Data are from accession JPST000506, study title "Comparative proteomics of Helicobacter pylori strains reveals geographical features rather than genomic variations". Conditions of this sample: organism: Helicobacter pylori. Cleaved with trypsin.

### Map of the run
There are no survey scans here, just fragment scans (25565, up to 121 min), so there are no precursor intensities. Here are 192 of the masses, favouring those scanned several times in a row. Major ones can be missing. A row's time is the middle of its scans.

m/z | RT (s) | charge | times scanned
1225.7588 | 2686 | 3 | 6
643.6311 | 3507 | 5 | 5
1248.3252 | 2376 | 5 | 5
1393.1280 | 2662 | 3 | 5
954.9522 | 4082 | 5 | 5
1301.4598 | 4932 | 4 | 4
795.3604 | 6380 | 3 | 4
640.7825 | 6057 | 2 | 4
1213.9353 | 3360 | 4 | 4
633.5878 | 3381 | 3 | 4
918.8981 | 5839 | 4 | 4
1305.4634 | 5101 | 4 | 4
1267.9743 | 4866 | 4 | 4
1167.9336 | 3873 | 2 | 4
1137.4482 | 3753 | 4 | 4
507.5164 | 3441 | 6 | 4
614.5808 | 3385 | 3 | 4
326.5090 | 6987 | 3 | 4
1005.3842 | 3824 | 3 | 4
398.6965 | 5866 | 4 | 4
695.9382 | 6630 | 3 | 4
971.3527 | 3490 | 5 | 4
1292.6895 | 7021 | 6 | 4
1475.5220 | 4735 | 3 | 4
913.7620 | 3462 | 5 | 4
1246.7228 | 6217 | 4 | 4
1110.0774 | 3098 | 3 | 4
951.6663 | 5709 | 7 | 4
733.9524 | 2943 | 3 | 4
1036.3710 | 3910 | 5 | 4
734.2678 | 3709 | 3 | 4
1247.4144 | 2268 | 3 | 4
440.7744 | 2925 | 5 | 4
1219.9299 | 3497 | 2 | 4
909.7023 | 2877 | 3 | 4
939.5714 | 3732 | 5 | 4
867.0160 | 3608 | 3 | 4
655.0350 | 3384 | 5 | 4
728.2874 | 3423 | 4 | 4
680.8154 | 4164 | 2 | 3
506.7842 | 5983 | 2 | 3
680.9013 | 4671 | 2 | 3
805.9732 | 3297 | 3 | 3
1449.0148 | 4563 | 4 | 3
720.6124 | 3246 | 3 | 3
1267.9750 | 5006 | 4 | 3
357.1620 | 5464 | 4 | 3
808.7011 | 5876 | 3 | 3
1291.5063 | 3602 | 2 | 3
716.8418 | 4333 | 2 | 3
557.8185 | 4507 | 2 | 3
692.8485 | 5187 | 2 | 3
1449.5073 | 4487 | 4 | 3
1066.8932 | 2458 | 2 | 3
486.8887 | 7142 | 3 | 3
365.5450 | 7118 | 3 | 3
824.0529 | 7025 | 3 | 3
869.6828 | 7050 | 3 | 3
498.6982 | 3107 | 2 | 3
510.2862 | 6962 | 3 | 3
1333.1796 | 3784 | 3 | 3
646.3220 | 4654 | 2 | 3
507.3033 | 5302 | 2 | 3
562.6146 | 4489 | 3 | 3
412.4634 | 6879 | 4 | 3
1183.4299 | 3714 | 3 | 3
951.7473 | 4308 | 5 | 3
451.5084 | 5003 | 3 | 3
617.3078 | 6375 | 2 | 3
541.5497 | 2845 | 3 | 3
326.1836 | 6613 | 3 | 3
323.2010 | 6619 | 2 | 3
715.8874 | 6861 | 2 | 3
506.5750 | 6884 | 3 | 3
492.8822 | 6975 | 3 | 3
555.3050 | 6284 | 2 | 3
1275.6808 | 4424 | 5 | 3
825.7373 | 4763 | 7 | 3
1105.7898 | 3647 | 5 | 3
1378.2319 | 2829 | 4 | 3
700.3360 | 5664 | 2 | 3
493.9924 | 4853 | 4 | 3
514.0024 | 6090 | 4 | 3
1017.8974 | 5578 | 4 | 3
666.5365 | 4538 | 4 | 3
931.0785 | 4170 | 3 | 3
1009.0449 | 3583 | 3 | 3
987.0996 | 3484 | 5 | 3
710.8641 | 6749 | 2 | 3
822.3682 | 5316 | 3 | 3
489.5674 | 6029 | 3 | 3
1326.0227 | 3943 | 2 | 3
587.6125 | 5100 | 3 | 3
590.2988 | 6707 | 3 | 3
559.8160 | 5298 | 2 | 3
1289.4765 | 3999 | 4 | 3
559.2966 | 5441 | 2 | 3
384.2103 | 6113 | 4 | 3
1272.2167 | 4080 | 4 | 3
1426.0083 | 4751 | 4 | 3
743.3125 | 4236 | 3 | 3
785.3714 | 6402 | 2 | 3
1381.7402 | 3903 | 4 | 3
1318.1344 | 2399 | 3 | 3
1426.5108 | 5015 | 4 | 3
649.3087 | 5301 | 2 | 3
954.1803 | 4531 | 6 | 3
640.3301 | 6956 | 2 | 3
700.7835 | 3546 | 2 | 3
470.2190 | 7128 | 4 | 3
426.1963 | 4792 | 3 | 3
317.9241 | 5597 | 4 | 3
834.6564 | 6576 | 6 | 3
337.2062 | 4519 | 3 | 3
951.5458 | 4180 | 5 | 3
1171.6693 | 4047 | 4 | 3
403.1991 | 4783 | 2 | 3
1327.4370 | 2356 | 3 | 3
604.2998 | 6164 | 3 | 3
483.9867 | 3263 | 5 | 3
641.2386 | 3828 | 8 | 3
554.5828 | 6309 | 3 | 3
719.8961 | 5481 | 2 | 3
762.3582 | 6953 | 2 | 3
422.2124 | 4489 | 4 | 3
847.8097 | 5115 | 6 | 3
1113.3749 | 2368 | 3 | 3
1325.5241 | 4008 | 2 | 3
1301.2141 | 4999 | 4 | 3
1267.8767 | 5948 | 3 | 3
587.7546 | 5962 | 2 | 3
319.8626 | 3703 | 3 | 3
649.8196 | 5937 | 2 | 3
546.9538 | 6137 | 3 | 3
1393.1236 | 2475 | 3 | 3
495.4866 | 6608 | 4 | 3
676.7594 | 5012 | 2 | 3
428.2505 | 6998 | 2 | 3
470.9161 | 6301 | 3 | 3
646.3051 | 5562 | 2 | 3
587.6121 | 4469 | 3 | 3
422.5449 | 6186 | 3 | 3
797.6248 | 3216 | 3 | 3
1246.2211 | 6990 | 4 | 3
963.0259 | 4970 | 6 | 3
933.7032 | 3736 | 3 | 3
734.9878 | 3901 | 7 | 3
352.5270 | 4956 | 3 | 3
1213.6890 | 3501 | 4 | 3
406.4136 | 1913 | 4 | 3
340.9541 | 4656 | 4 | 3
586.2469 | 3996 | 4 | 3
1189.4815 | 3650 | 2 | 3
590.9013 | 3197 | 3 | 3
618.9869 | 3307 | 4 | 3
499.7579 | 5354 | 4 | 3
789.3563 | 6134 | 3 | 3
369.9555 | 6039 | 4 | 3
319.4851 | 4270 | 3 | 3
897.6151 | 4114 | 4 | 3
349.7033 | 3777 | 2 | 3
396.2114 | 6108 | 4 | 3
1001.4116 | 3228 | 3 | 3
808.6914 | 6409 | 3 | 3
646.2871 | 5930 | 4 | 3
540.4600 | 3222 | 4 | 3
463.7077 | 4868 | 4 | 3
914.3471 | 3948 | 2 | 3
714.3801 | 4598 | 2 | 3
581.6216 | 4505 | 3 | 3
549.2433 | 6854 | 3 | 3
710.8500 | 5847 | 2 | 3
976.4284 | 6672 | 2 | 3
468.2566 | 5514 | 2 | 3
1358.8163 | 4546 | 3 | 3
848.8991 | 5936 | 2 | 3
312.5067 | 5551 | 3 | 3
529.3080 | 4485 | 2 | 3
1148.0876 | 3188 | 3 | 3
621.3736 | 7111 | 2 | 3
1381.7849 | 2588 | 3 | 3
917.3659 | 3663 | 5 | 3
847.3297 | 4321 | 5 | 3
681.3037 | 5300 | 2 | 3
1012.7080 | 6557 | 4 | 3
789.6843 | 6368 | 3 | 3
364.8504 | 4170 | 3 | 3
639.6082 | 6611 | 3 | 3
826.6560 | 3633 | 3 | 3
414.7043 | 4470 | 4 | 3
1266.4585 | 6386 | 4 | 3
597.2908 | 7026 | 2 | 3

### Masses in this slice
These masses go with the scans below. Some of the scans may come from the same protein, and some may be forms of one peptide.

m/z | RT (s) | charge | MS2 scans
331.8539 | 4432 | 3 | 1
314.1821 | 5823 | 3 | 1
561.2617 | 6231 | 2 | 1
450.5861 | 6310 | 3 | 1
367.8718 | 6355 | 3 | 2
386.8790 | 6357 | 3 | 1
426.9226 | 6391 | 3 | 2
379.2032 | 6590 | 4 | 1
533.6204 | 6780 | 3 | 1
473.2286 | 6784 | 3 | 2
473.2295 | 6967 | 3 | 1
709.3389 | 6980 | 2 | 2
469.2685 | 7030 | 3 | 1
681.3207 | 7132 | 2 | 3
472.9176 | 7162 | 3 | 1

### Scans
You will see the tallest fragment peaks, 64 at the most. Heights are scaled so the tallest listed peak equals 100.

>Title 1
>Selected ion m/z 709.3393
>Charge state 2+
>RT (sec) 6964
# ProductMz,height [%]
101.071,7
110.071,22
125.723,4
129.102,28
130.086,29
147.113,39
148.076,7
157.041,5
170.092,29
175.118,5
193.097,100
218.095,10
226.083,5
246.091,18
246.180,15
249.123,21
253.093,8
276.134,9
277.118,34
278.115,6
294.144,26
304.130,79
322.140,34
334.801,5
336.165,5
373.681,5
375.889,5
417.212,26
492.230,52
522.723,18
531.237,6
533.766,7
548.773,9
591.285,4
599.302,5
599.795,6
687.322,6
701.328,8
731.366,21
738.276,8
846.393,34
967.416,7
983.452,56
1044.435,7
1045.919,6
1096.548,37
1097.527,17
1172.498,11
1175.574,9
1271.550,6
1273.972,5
Best hit: (+57.02)-YTIHDENNQVK
ID confidence: 85%
Competing matches: another sequence or form (prob. 15%)
From: Small ribosomal subunit protein uS17 (rpsQ, P66449)
Marked peaks: imm Q 101.07, imm H 110.07, y1-18 129.10, y1-17 130.09, y1 147.11, a1 193.10, y2 246.18, internal HD 253.09, a2 294.14, b2-18 304.13, b2 322.14, b3-18 417.21, y8^2+ 492.23, b8^2+ 522.72, y9^2+ 548.77, y10^2+ 599.30, y6 731.37, y7 846.39, y8 983.45, b8 1044.44, y9 1096.55, b9 1172.50, b10 1271.55

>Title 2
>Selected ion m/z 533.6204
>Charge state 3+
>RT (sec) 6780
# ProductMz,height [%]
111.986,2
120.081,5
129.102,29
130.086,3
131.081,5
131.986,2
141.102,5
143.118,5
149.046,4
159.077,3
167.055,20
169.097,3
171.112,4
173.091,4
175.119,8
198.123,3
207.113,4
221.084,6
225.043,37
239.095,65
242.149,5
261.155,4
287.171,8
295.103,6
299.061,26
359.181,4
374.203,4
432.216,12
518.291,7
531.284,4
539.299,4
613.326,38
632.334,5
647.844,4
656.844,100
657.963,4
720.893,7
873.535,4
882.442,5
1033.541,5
Best hit: (+57.02)-TKSPALVEC(+57.02)PQRR
ID confidence: 30%
Competing matches: another sequence or form (prob. 70%)
From: Small ribosomal subunit protein uS12 (rpsL, P0A0X4), if the peptide is right
Marked peaks: a1 131.08, b1 159.08, y1 175.12, b2 287.17, b3 374.20, y4-17 539.30, y10^2+ 613.33, y11-18^2+ 647.84, y11^2+ 656.84, y12^2+ 720.89

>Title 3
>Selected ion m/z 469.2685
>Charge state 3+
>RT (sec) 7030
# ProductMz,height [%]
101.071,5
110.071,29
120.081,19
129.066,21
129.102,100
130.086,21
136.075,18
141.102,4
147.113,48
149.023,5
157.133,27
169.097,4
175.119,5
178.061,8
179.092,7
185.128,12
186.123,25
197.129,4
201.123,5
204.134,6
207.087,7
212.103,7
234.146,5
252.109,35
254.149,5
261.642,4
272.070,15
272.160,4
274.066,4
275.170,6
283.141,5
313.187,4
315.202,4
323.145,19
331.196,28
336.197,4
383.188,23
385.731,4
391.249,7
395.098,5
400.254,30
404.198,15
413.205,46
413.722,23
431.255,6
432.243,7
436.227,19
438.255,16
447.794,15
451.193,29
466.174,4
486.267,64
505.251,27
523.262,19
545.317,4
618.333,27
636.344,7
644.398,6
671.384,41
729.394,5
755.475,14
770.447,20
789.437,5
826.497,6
Best hit: (+57.02)-GHALSIVGKPNAGK
ID confidence: 60%
Competing matches: GH(+57.02)ALSIVGKPNAGK (prob. 15%); another sequence or form (prob. 25%)
The peaks do not settle the modification site.
From: tRNA modification GTPase MnmE (mnmE, O25991), if the peptide is right
Marked peaks (first sequence): imm H 110.07, y1-18 129.10, y1-17 130.09, y1 147.11, y2-18 186.12, y2 204.13, b2 252.11, internal ALS-18 254.15, internal ALS 272.16, y3 275.17, internal PNA 283.14, b3 323.15, y7^2+ 336.20, y8^2+ 385.73, y13^3+ 431.26, b4 436.23, y5 486.27, b5-18 505.25, b5 523.26, b6-18 618.33, b6 636.34, y7 671.38, y8 770.45

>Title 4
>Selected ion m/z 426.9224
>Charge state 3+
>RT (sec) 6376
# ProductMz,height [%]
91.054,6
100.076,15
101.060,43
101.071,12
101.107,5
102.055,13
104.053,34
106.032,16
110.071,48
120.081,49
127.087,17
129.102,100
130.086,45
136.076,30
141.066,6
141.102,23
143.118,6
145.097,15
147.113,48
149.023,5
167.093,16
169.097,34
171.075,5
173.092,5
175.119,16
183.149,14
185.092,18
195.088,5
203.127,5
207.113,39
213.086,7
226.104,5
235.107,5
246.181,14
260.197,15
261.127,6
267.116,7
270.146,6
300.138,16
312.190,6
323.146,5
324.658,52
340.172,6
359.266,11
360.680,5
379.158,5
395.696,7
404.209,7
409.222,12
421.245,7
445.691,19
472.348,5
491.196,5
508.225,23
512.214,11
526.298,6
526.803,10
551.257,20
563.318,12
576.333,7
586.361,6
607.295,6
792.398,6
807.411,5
Best hit: KVANEQHIVLK
ID confidence: 85%
Competing matches: another sequence or form (prob. 15%)
From: a variant or close relative of Aminodeoxyfutalosine nucleosidase (BB432_01310, A0AAX0RL35)
Marked peaks: imm Q 101.07, a1 101.11, imm E 102.06, imm H 110.07, y1-18 129.10, y1-17 130.09, b3-18^2+ 141.10, y1 147.11, y2 260.20, y3 359.27, b7-17^2+ 395.70, b7^2+ 404.21, parent-17^3+ 421.25, y4 472.35, y9^2+ 526.30, b7 807.41

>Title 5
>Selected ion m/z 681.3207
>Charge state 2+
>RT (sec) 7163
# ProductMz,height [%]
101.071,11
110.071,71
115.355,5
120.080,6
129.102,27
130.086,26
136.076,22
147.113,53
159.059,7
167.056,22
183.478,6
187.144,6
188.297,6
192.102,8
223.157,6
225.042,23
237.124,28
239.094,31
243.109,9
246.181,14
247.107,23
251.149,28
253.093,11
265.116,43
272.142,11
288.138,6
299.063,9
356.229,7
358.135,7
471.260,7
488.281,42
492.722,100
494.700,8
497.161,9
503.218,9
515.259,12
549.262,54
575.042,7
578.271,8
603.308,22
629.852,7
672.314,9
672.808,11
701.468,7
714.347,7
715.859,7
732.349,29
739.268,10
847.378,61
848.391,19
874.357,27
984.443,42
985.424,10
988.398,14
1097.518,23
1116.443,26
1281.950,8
Compared with scan 1, the neutral mass is about 56.04 Da lighter. Shared peaks include scan 1's y1 and y2. Shifted by that mass, divided by the ion's charge: that scan's b8 to 988.40, b8^2+ to 494.70, b9 to 1116.44.
Best hit: YTIHDEN(+0.98)NQVK
ID confidence: 99%
Competing matches: nothing close
From: Small ribosomal subunit protein uS17 (rpsQ, P66449)
Marked peaks: imm Q 101.07, imm H 110.07, y1-18 129.10, y1-17 130.09, imm Y 136.08, y1 147.11, internal IH-28 223.16, a2 237.12, internal NQ 243.11, y2 246.18, b2-18 247.11, internal IH 251.15, internal HD 253.09, b2 265.12, y3-18 356.23, internal N(+0.98)NQ 358.14, y4-17 471.26, y4 488.28, y8^2+ 492.72, b8^2+ 494.70, internal HDEN(+0.98) 497.16, b4 515.26, y9^2+ 549.26, y5 603.31, parent-18^2+ 672.31, parent-17^2+ 672.81, y6-18 714.35, y6 732.35, y7 847.38, b7 874.36, y8 984.44, b8 988.40, y9 1097.52, b9 1116.44

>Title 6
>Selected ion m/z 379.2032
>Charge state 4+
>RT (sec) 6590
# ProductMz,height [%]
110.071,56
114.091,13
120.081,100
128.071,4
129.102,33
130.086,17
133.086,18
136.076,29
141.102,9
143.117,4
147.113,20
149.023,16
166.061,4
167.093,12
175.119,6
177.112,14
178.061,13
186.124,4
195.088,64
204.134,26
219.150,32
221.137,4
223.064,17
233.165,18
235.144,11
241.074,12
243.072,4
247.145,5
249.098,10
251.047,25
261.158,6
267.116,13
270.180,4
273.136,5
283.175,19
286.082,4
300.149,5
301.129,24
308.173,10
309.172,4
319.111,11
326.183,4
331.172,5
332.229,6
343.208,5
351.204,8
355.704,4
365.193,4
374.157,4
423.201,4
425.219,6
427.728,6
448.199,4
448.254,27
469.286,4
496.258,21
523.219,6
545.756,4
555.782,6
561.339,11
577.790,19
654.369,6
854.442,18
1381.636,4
Best hit: LFVYHAENAHK(+57.02)K
ID confidence: 65%
Competing matches: LFVYHAENAH(+57.02)KK (prob. 5%); another sequence or form (prob. 30%)
The peaks do not settle the modification site.
From: Protoporphyrinogen IX oxidase (HP_1484, O26018) (or a close relative), if the peptide is right
Marked peaks (first sequence): imm H 110.07, imm F 120.08, y1-18 129.10, y1-17 130.09, imm Y 136.08, y1 147.11, a2 233.17, y3^2+ 235.14, b2 261.16, y8^3+ 331.17, y2 332.23, y7^2+ 427.73, y3 469.29, y8^2+ 496.26, y9^2+ 577.79, y5 654.37, y7 854.44

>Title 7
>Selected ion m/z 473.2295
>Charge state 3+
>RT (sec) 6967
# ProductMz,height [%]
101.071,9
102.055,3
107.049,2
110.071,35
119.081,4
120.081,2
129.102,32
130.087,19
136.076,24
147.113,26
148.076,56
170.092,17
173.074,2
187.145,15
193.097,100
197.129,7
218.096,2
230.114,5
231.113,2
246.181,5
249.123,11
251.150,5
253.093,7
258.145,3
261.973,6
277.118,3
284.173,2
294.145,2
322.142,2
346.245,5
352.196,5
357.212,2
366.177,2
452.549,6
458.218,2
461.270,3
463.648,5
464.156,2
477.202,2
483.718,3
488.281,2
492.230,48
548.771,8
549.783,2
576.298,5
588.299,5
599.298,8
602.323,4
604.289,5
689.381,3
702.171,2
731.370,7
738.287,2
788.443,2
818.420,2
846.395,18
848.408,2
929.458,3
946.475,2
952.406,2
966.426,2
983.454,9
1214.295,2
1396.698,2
Same neutral mass as scan 1, at another charge and at about the same time. Recurring here: that scan's y1, y2, y6, y7, y8, y8^2+, y9^2+ and y10^2+.
Best hit: (+57.02)-YTIHDENNQVK
ID confidence: 85%
Competing matches: another sequence or form (prob. 15%)
From: Small ribosomal subunit protein uS17 (rpsQ, P66449)
Marked peaks: imm Q 101.07, imm E 102.06, imm H 110.07, y1-18 129.10, y1-17 130.09, imm Y 136.08, y1 147.11, a1 193.10, y2 246.18, internal IH 251.15, internal HD 253.09, a2 294.15, b2 322.14, internal TIH 352.20, y3-17 357.21, internal IHD 366.18, y8-17^2+ 483.72, y4 488.28, y8^2+ 492.23, y9^2+ 548.77, y10^2+ 599.30, y5 602.32, y6 731.37, y7 846.40, y8-17 966.43, y8 983.45

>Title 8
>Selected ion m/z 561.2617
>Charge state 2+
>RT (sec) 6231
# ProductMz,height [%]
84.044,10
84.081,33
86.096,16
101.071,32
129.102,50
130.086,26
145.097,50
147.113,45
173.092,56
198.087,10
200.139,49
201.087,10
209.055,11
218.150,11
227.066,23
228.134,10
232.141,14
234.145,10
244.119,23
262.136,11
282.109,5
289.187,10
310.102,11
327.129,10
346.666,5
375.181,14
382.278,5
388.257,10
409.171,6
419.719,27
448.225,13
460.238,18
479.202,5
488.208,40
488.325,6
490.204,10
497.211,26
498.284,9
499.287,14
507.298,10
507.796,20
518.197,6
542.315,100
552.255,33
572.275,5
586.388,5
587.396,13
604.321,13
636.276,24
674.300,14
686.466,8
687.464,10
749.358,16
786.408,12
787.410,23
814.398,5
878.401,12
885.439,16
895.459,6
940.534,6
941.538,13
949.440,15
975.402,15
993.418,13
Best hit: EN(-17.03)GPHRWDK
ID confidence: 65%
Competing matches: another sequence or form (prob. 35%)
From: carbonic anhydrase (BB413_06465, A0A2A6XFN4), if the peptide is right
Marked peaks: imm E-18 84.04, imm K-17 84.08, y1-18 129.10, y1-17 130.09, y1 147.11, b2-18 209.06, b2 227.07, y2 262.14, y6^2+ 419.72, y3 448.23, b8-18^2+ 479.20, b8^2+ 488.21, a5 490.20, b5 518.20, parent-18^2+ 552.26, y4 604.32, b6 674.30, y7 895.46, b8 975.40

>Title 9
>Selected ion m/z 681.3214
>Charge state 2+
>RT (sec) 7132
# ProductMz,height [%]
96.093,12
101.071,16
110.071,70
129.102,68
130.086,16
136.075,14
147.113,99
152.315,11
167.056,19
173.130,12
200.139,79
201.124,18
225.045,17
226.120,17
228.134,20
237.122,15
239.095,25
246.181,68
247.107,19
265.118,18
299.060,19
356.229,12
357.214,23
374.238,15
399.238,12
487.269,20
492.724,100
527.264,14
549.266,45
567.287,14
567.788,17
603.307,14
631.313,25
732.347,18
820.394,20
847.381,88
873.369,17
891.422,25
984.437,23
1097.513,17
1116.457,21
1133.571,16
The same precursor as scan 5. A modification may sit on another residue here, which would move the fragments between the two sites. The peaks in common include scan 5's y2, y5, y6, y7, y8, y8^2+, y9 and y9^2+.
Best hit: YTIHDENN(+0.98)QVK
ID confidence: 95%
Competing matches: nothing close
From: Small ribosomal subunit protein uS17 (rpsQ, P66449)
Marked peaks: imm Q 101.07, imm H 110.07, y1-18 129.10, y1-17 130.09, imm Y 136.08, y1 147.11, internal QV-28 200.14, internal QV 228.13, a2 237.12, y2 246.18, b2-18 247.11, b2 265.12, y3-18 356.23, y3-17 357.21, y3 374.24, y8^2+ 492.72, y9^2+ 549.27, y5 603.31, y6 732.35, y7 847.38, b7 873.37, y8 984.44, y9 1097.51, b9 1116.46

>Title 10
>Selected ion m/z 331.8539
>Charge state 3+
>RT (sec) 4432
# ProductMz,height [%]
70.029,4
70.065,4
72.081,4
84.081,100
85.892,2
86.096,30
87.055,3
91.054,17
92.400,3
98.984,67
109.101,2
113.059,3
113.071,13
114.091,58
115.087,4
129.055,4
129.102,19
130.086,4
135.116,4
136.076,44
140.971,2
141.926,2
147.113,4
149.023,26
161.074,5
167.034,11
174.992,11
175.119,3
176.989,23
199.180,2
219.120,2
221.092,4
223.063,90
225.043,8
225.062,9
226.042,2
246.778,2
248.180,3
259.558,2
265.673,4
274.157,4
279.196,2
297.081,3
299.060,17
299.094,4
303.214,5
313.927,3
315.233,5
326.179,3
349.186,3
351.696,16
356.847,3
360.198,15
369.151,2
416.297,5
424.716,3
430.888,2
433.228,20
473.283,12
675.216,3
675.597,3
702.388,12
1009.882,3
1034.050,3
Best hit: KYGDNLRK
ID confidence: 99%
Competing matches: nothing close
From: a variant or close relative of Chemotaxis protein CheV3 (cheV3, O25154)
Marked peaks: imm K-17 84.08, imm L/I 86.10, imm N 87.06, y1-18 129.10, y1-17 130.09, imm Y 136.08, y1 147.11, y4^2+ 265.67, b2-18 274.16, y2 303.21, parent-17^3+ 326.18, b3 349.19, y6^2+ 351.70, y3 416.30, y7-17^2+ 424.72, y7^2+ 433.23, y6 702.39

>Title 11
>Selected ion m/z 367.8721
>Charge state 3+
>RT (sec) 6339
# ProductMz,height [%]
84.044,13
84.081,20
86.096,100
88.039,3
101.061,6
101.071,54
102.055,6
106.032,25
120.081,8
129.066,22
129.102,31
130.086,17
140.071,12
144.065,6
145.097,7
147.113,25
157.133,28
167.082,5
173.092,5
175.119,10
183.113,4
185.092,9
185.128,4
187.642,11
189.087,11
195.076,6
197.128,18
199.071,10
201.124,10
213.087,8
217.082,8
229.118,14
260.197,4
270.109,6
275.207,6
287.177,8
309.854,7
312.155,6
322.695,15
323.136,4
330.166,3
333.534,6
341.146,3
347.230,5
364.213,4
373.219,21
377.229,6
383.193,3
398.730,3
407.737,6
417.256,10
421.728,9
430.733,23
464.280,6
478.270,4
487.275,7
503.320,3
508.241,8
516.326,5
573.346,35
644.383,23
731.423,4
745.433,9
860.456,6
Best hit: GALDTAGVNKR
ID confidence: 99%
Competing matches: nothing close
From: Small ribosomal subunit protein uS12 (rpsL, P0A0X4)
Marked peaks: imm K-17 84.08, imm L/I 86.10, imm D 88.04, a2 101.07, b2 129.07, internal TA-28 145.10, internal AL-28 157.13, internal TA 173.09, y1 175.12, internal AL 185.13, internal DT-28 189.09, internal DT-18 199.07, internal LD-28 201.12, internal DT 217.08, internal LD 229.12, y5^2+ 287.18, internal LDT-18 312.16, y6^2+ 322.70, internal LDT 330.17, y7-18^2+ 364.21, y7^2+ 373.22, y3 417.26, y8-18^2+ 421.73, y8^2+ 430.73, y9-18^2+ 478.27, y9^2+ 487.28, y4 516.33, y5 573.35, y6 644.38, y7 745.43, y8 860.46

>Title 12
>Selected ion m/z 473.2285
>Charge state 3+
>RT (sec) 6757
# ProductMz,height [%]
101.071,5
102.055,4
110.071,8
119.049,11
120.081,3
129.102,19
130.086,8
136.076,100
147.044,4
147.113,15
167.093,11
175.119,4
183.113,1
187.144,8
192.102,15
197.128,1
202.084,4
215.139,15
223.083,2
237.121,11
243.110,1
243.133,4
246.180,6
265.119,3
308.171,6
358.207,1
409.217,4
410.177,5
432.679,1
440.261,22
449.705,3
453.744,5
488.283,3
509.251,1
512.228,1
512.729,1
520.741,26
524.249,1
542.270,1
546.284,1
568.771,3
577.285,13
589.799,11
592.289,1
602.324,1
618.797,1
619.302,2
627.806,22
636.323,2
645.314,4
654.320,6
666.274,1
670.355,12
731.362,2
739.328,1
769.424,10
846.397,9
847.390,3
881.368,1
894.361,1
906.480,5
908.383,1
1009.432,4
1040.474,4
The same neutral mass as scan 1, in a different charge state, but 3 min earlier. A modification may sit on another residue here, which would move the fragments between the two sites. The peaks in common include that scan's y1, y2, y6 and y7.
Best hit: YTIH(+57.02)DENNQVK
ID confidence: 75%
Competing matches: another sequence or form (prob. 25%)
From: Small ribosomal subunit protein uS17 (rpsQ, P66449), if the peptide is right
Marked peaks: imm Q 101.07, imm E 102.06, imm H 110.07, y1-18 129.10, y1-17 130.09, imm Y 136.08, y1 147.11, internal TI-28 187.14, internal TI-18 197.13, internal TI 215.14, a2 237.12, internal NQ 243.11, y2 246.18, b2 265.12, internal IH(+57.02) 308.17, internal TIH(+57.02) 409.22, y4 488.28, y8-17^2+ 512.23, y8-17^2+ 13C 512.73, y8^2+ 520.74, internal TIH(+57.02)D 524.25, y9-17^2+ 568.77, y9^2+ 577.29, y5 602.32, y10-18^2+ 618.80, y10-18^2+ 13C 619.30, y10^2+ 627.81, y6 731.36, y7 846.40, y8 1040.47

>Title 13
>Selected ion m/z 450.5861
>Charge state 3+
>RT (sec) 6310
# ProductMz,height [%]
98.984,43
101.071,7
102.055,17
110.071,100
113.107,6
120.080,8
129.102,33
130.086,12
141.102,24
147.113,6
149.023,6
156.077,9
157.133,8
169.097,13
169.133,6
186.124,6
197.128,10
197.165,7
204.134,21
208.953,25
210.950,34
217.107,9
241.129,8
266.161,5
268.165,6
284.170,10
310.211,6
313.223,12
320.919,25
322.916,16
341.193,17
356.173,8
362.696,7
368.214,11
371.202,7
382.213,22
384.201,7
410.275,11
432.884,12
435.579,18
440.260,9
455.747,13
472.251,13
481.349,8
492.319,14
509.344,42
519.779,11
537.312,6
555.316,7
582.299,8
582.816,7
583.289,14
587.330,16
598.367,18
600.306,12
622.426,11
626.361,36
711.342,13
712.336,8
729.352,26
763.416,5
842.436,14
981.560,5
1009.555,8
Best hit: TRPLSAHFVH(+57.02)K
ID confidence: 75%
Competing matches: another sequence or form (prob. 25%)
From: carbonic anhydrase (BB413_06465, A0A2A6XFN4), if the peptide is right
Marked peaks: imm H 110.07, imm F 120.08, y1-18 129.10, y1-17 130.09, y1 147.11, b2-17 241.13, y2 341.19, internal AHF 356.17, y5^2+ 362.70, b7^2+ 382.21, internal HFV 384.20, y3 440.26, b8^2+ 455.75, b5-18 537.31, y4 587.33, a6 598.37, b6 626.36, b7 763.42, a9 981.56, b9 1009.56

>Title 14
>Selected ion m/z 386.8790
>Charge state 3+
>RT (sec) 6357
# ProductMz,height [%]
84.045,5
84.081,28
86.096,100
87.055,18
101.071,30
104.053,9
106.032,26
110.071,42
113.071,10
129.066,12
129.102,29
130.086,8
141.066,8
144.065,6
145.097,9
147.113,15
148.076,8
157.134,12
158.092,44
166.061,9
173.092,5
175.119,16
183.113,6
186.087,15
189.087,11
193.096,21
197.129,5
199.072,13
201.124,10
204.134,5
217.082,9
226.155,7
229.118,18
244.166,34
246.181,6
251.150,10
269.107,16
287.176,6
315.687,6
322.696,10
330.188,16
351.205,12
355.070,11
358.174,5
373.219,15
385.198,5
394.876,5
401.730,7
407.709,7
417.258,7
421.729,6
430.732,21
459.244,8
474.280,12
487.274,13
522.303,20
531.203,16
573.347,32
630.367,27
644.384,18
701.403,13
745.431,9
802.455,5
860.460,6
Against scan 11, the neutral mass is about 57.02 Da heavier. Recurring here: that scan's y5^2+, y6, y6^2+, y7, y7^2+, y8, y8^2+ and y9^2+. Shifted by that mass: that scan's b2 to 186.09.
Best hit: (+57.02)-GALDTAGVNKR
ID confidence: 75%
Competing matches: another sequence or form (prob. 25%)
From: Small ribosomal subunit protein uS12 (rpsL, P0A0X4), if the peptide is right
Marked peaks: imm K-17 84.08, imm L/I 86.10, a1 87.06, a2 158.09, y1 175.12, b2 186.09, y5^2+ 287.18, y6^2+ 322.70, y7^2+ 373.22, y3 417.26, y8-18^2+ 421.73, y8^2+ 430.73, y9^2+ 487.27, y5 573.35, y6 644.38, y7 745.43, y8 860.46

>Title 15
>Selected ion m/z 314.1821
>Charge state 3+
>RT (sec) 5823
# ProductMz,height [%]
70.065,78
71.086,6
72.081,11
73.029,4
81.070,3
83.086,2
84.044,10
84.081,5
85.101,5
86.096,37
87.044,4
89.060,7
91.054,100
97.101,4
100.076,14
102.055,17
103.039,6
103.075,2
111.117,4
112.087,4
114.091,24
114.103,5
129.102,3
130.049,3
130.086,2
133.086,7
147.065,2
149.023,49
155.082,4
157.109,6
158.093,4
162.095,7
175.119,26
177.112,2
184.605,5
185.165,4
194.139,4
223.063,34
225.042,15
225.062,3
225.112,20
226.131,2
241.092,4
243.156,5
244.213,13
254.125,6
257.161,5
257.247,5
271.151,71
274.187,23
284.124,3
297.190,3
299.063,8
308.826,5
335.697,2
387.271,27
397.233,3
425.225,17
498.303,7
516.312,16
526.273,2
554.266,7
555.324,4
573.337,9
Best hit: RNPGELVR
ID confidence: 99%
Competing matches: nothing close
From: a variant or close relative of tRNA-2-methylthio-N(6)-dimethylallyladenosine synthase (miaB, P56131)
Marked peaks: imm P 70.07, imm V 72.08, imm E-18 84.04, imm L/I 86.10, imm E 102.06, imm R-17 112.09, internal PG 155.08, y1-18 157.11, y1-17 158.09, y1 175.12, b3^2+ 184.61, y3^2+ 194.14, a2 243.16, b2-17 254.13, y2-17 257.16, b2 271.15, y2 274.19, internal PGE 284.12, y6^2+ 335.70, y3 387.27, a4 397.23, b4 425.23, y4-18 498.30, y4 516.31, a5 526.27, b5 554.27, y5-18 555.32, y5 573.34

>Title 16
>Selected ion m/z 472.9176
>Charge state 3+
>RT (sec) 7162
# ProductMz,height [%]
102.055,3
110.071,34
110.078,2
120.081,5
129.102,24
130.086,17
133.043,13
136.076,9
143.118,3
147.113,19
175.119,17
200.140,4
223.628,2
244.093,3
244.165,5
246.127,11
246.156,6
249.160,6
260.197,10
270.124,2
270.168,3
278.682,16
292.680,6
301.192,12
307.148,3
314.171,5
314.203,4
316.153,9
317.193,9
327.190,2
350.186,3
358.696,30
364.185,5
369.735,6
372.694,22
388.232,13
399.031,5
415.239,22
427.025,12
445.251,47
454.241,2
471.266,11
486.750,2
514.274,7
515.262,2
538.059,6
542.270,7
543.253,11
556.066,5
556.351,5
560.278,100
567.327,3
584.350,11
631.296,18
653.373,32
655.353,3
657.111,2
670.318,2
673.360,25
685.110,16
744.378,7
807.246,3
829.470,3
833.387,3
Best hit: KRGEIC(+57.02)IN(+0.98)GAAAR
ID confidence: 99%
Competing matches: nothing close
From: a variant or close relative of Aspartate 1-decarboxylase (panD, A0AAW9KWT1)
Marked peaks: imm E 102.06, imm C(cam) 133.04, y1 175.12, internal N(+0.98)GA 244.09, y2 246.16, b5^2+ 292.68, y3 317.19, b6-17^2+ 364.19, b6^2+ 372.69, y4 388.23, y5 445.25, b4-17 454.24, b4 471.27, b8^2+ 486.75, b9^2+ 515.26, b10-17^2+ 542.27, y6-17 543.25, y6 560.28, b5-17 567.33, b5 584.35, y7 673.36, b6 744.38, y8 833.39

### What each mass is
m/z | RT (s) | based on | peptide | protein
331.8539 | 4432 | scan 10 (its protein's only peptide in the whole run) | KYGDNLRK | a variant or close relative of cheV3 (rests on one peptide)
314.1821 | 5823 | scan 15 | RNPGELVR | a variant or close relative of miaB
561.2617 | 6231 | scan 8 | EN(-17.03)GPHRWDK (uncertain) | carbonic anhydrase (A0A2A6XFN4), if the peptide is right
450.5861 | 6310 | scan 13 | TRPLSAHFVH(+57.02)K (uncertain) | carbonic anhydrase (A0A2A6XFN4), if the peptide is right
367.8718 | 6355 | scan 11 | GALDTAGVNKR | rpsL
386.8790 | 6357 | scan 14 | (+57.02)-GALDTAGVNKR (uncertain) | rpsL, if the peptide is right
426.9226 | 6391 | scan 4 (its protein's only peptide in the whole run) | KVANEQHIVLK | a variant or close relative of Aminodeoxyfutalosine nucleosidase (A0AAX0RL35) (rests on one peptide)
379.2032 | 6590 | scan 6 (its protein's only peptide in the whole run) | LFVYHAENAHK(+57.02)K (uncertain) | HP_1484 (or a close relative), if the peptide is right (rests on one peptide)
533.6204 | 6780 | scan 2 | (+57.02)-TKSPALVEC(+57.02)PQRR (only a guess) | rpsL, if the peptide is right
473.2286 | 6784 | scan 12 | YTIH(+57.02)DENNQVK (uncertain) | rpsQ, if the peptide is right
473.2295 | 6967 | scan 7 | (+57.02)-YTIHDENNQVK | rpsQ
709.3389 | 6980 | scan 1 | (+57.02)-YTIHDENNQVK | rpsQ
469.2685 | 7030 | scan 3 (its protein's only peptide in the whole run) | (+57.02)-GHALSIVGKPNAGK (uncertain) | mnmE, if the peptide is right (rests on one peptide)
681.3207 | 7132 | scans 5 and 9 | YTIHDEN(+0.98)NQVK | rpsQ
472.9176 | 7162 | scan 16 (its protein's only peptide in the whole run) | KRGEIC(+57.02)IN(+0.98)GAAAR | a variant or close relative of panD (rests on one peptide)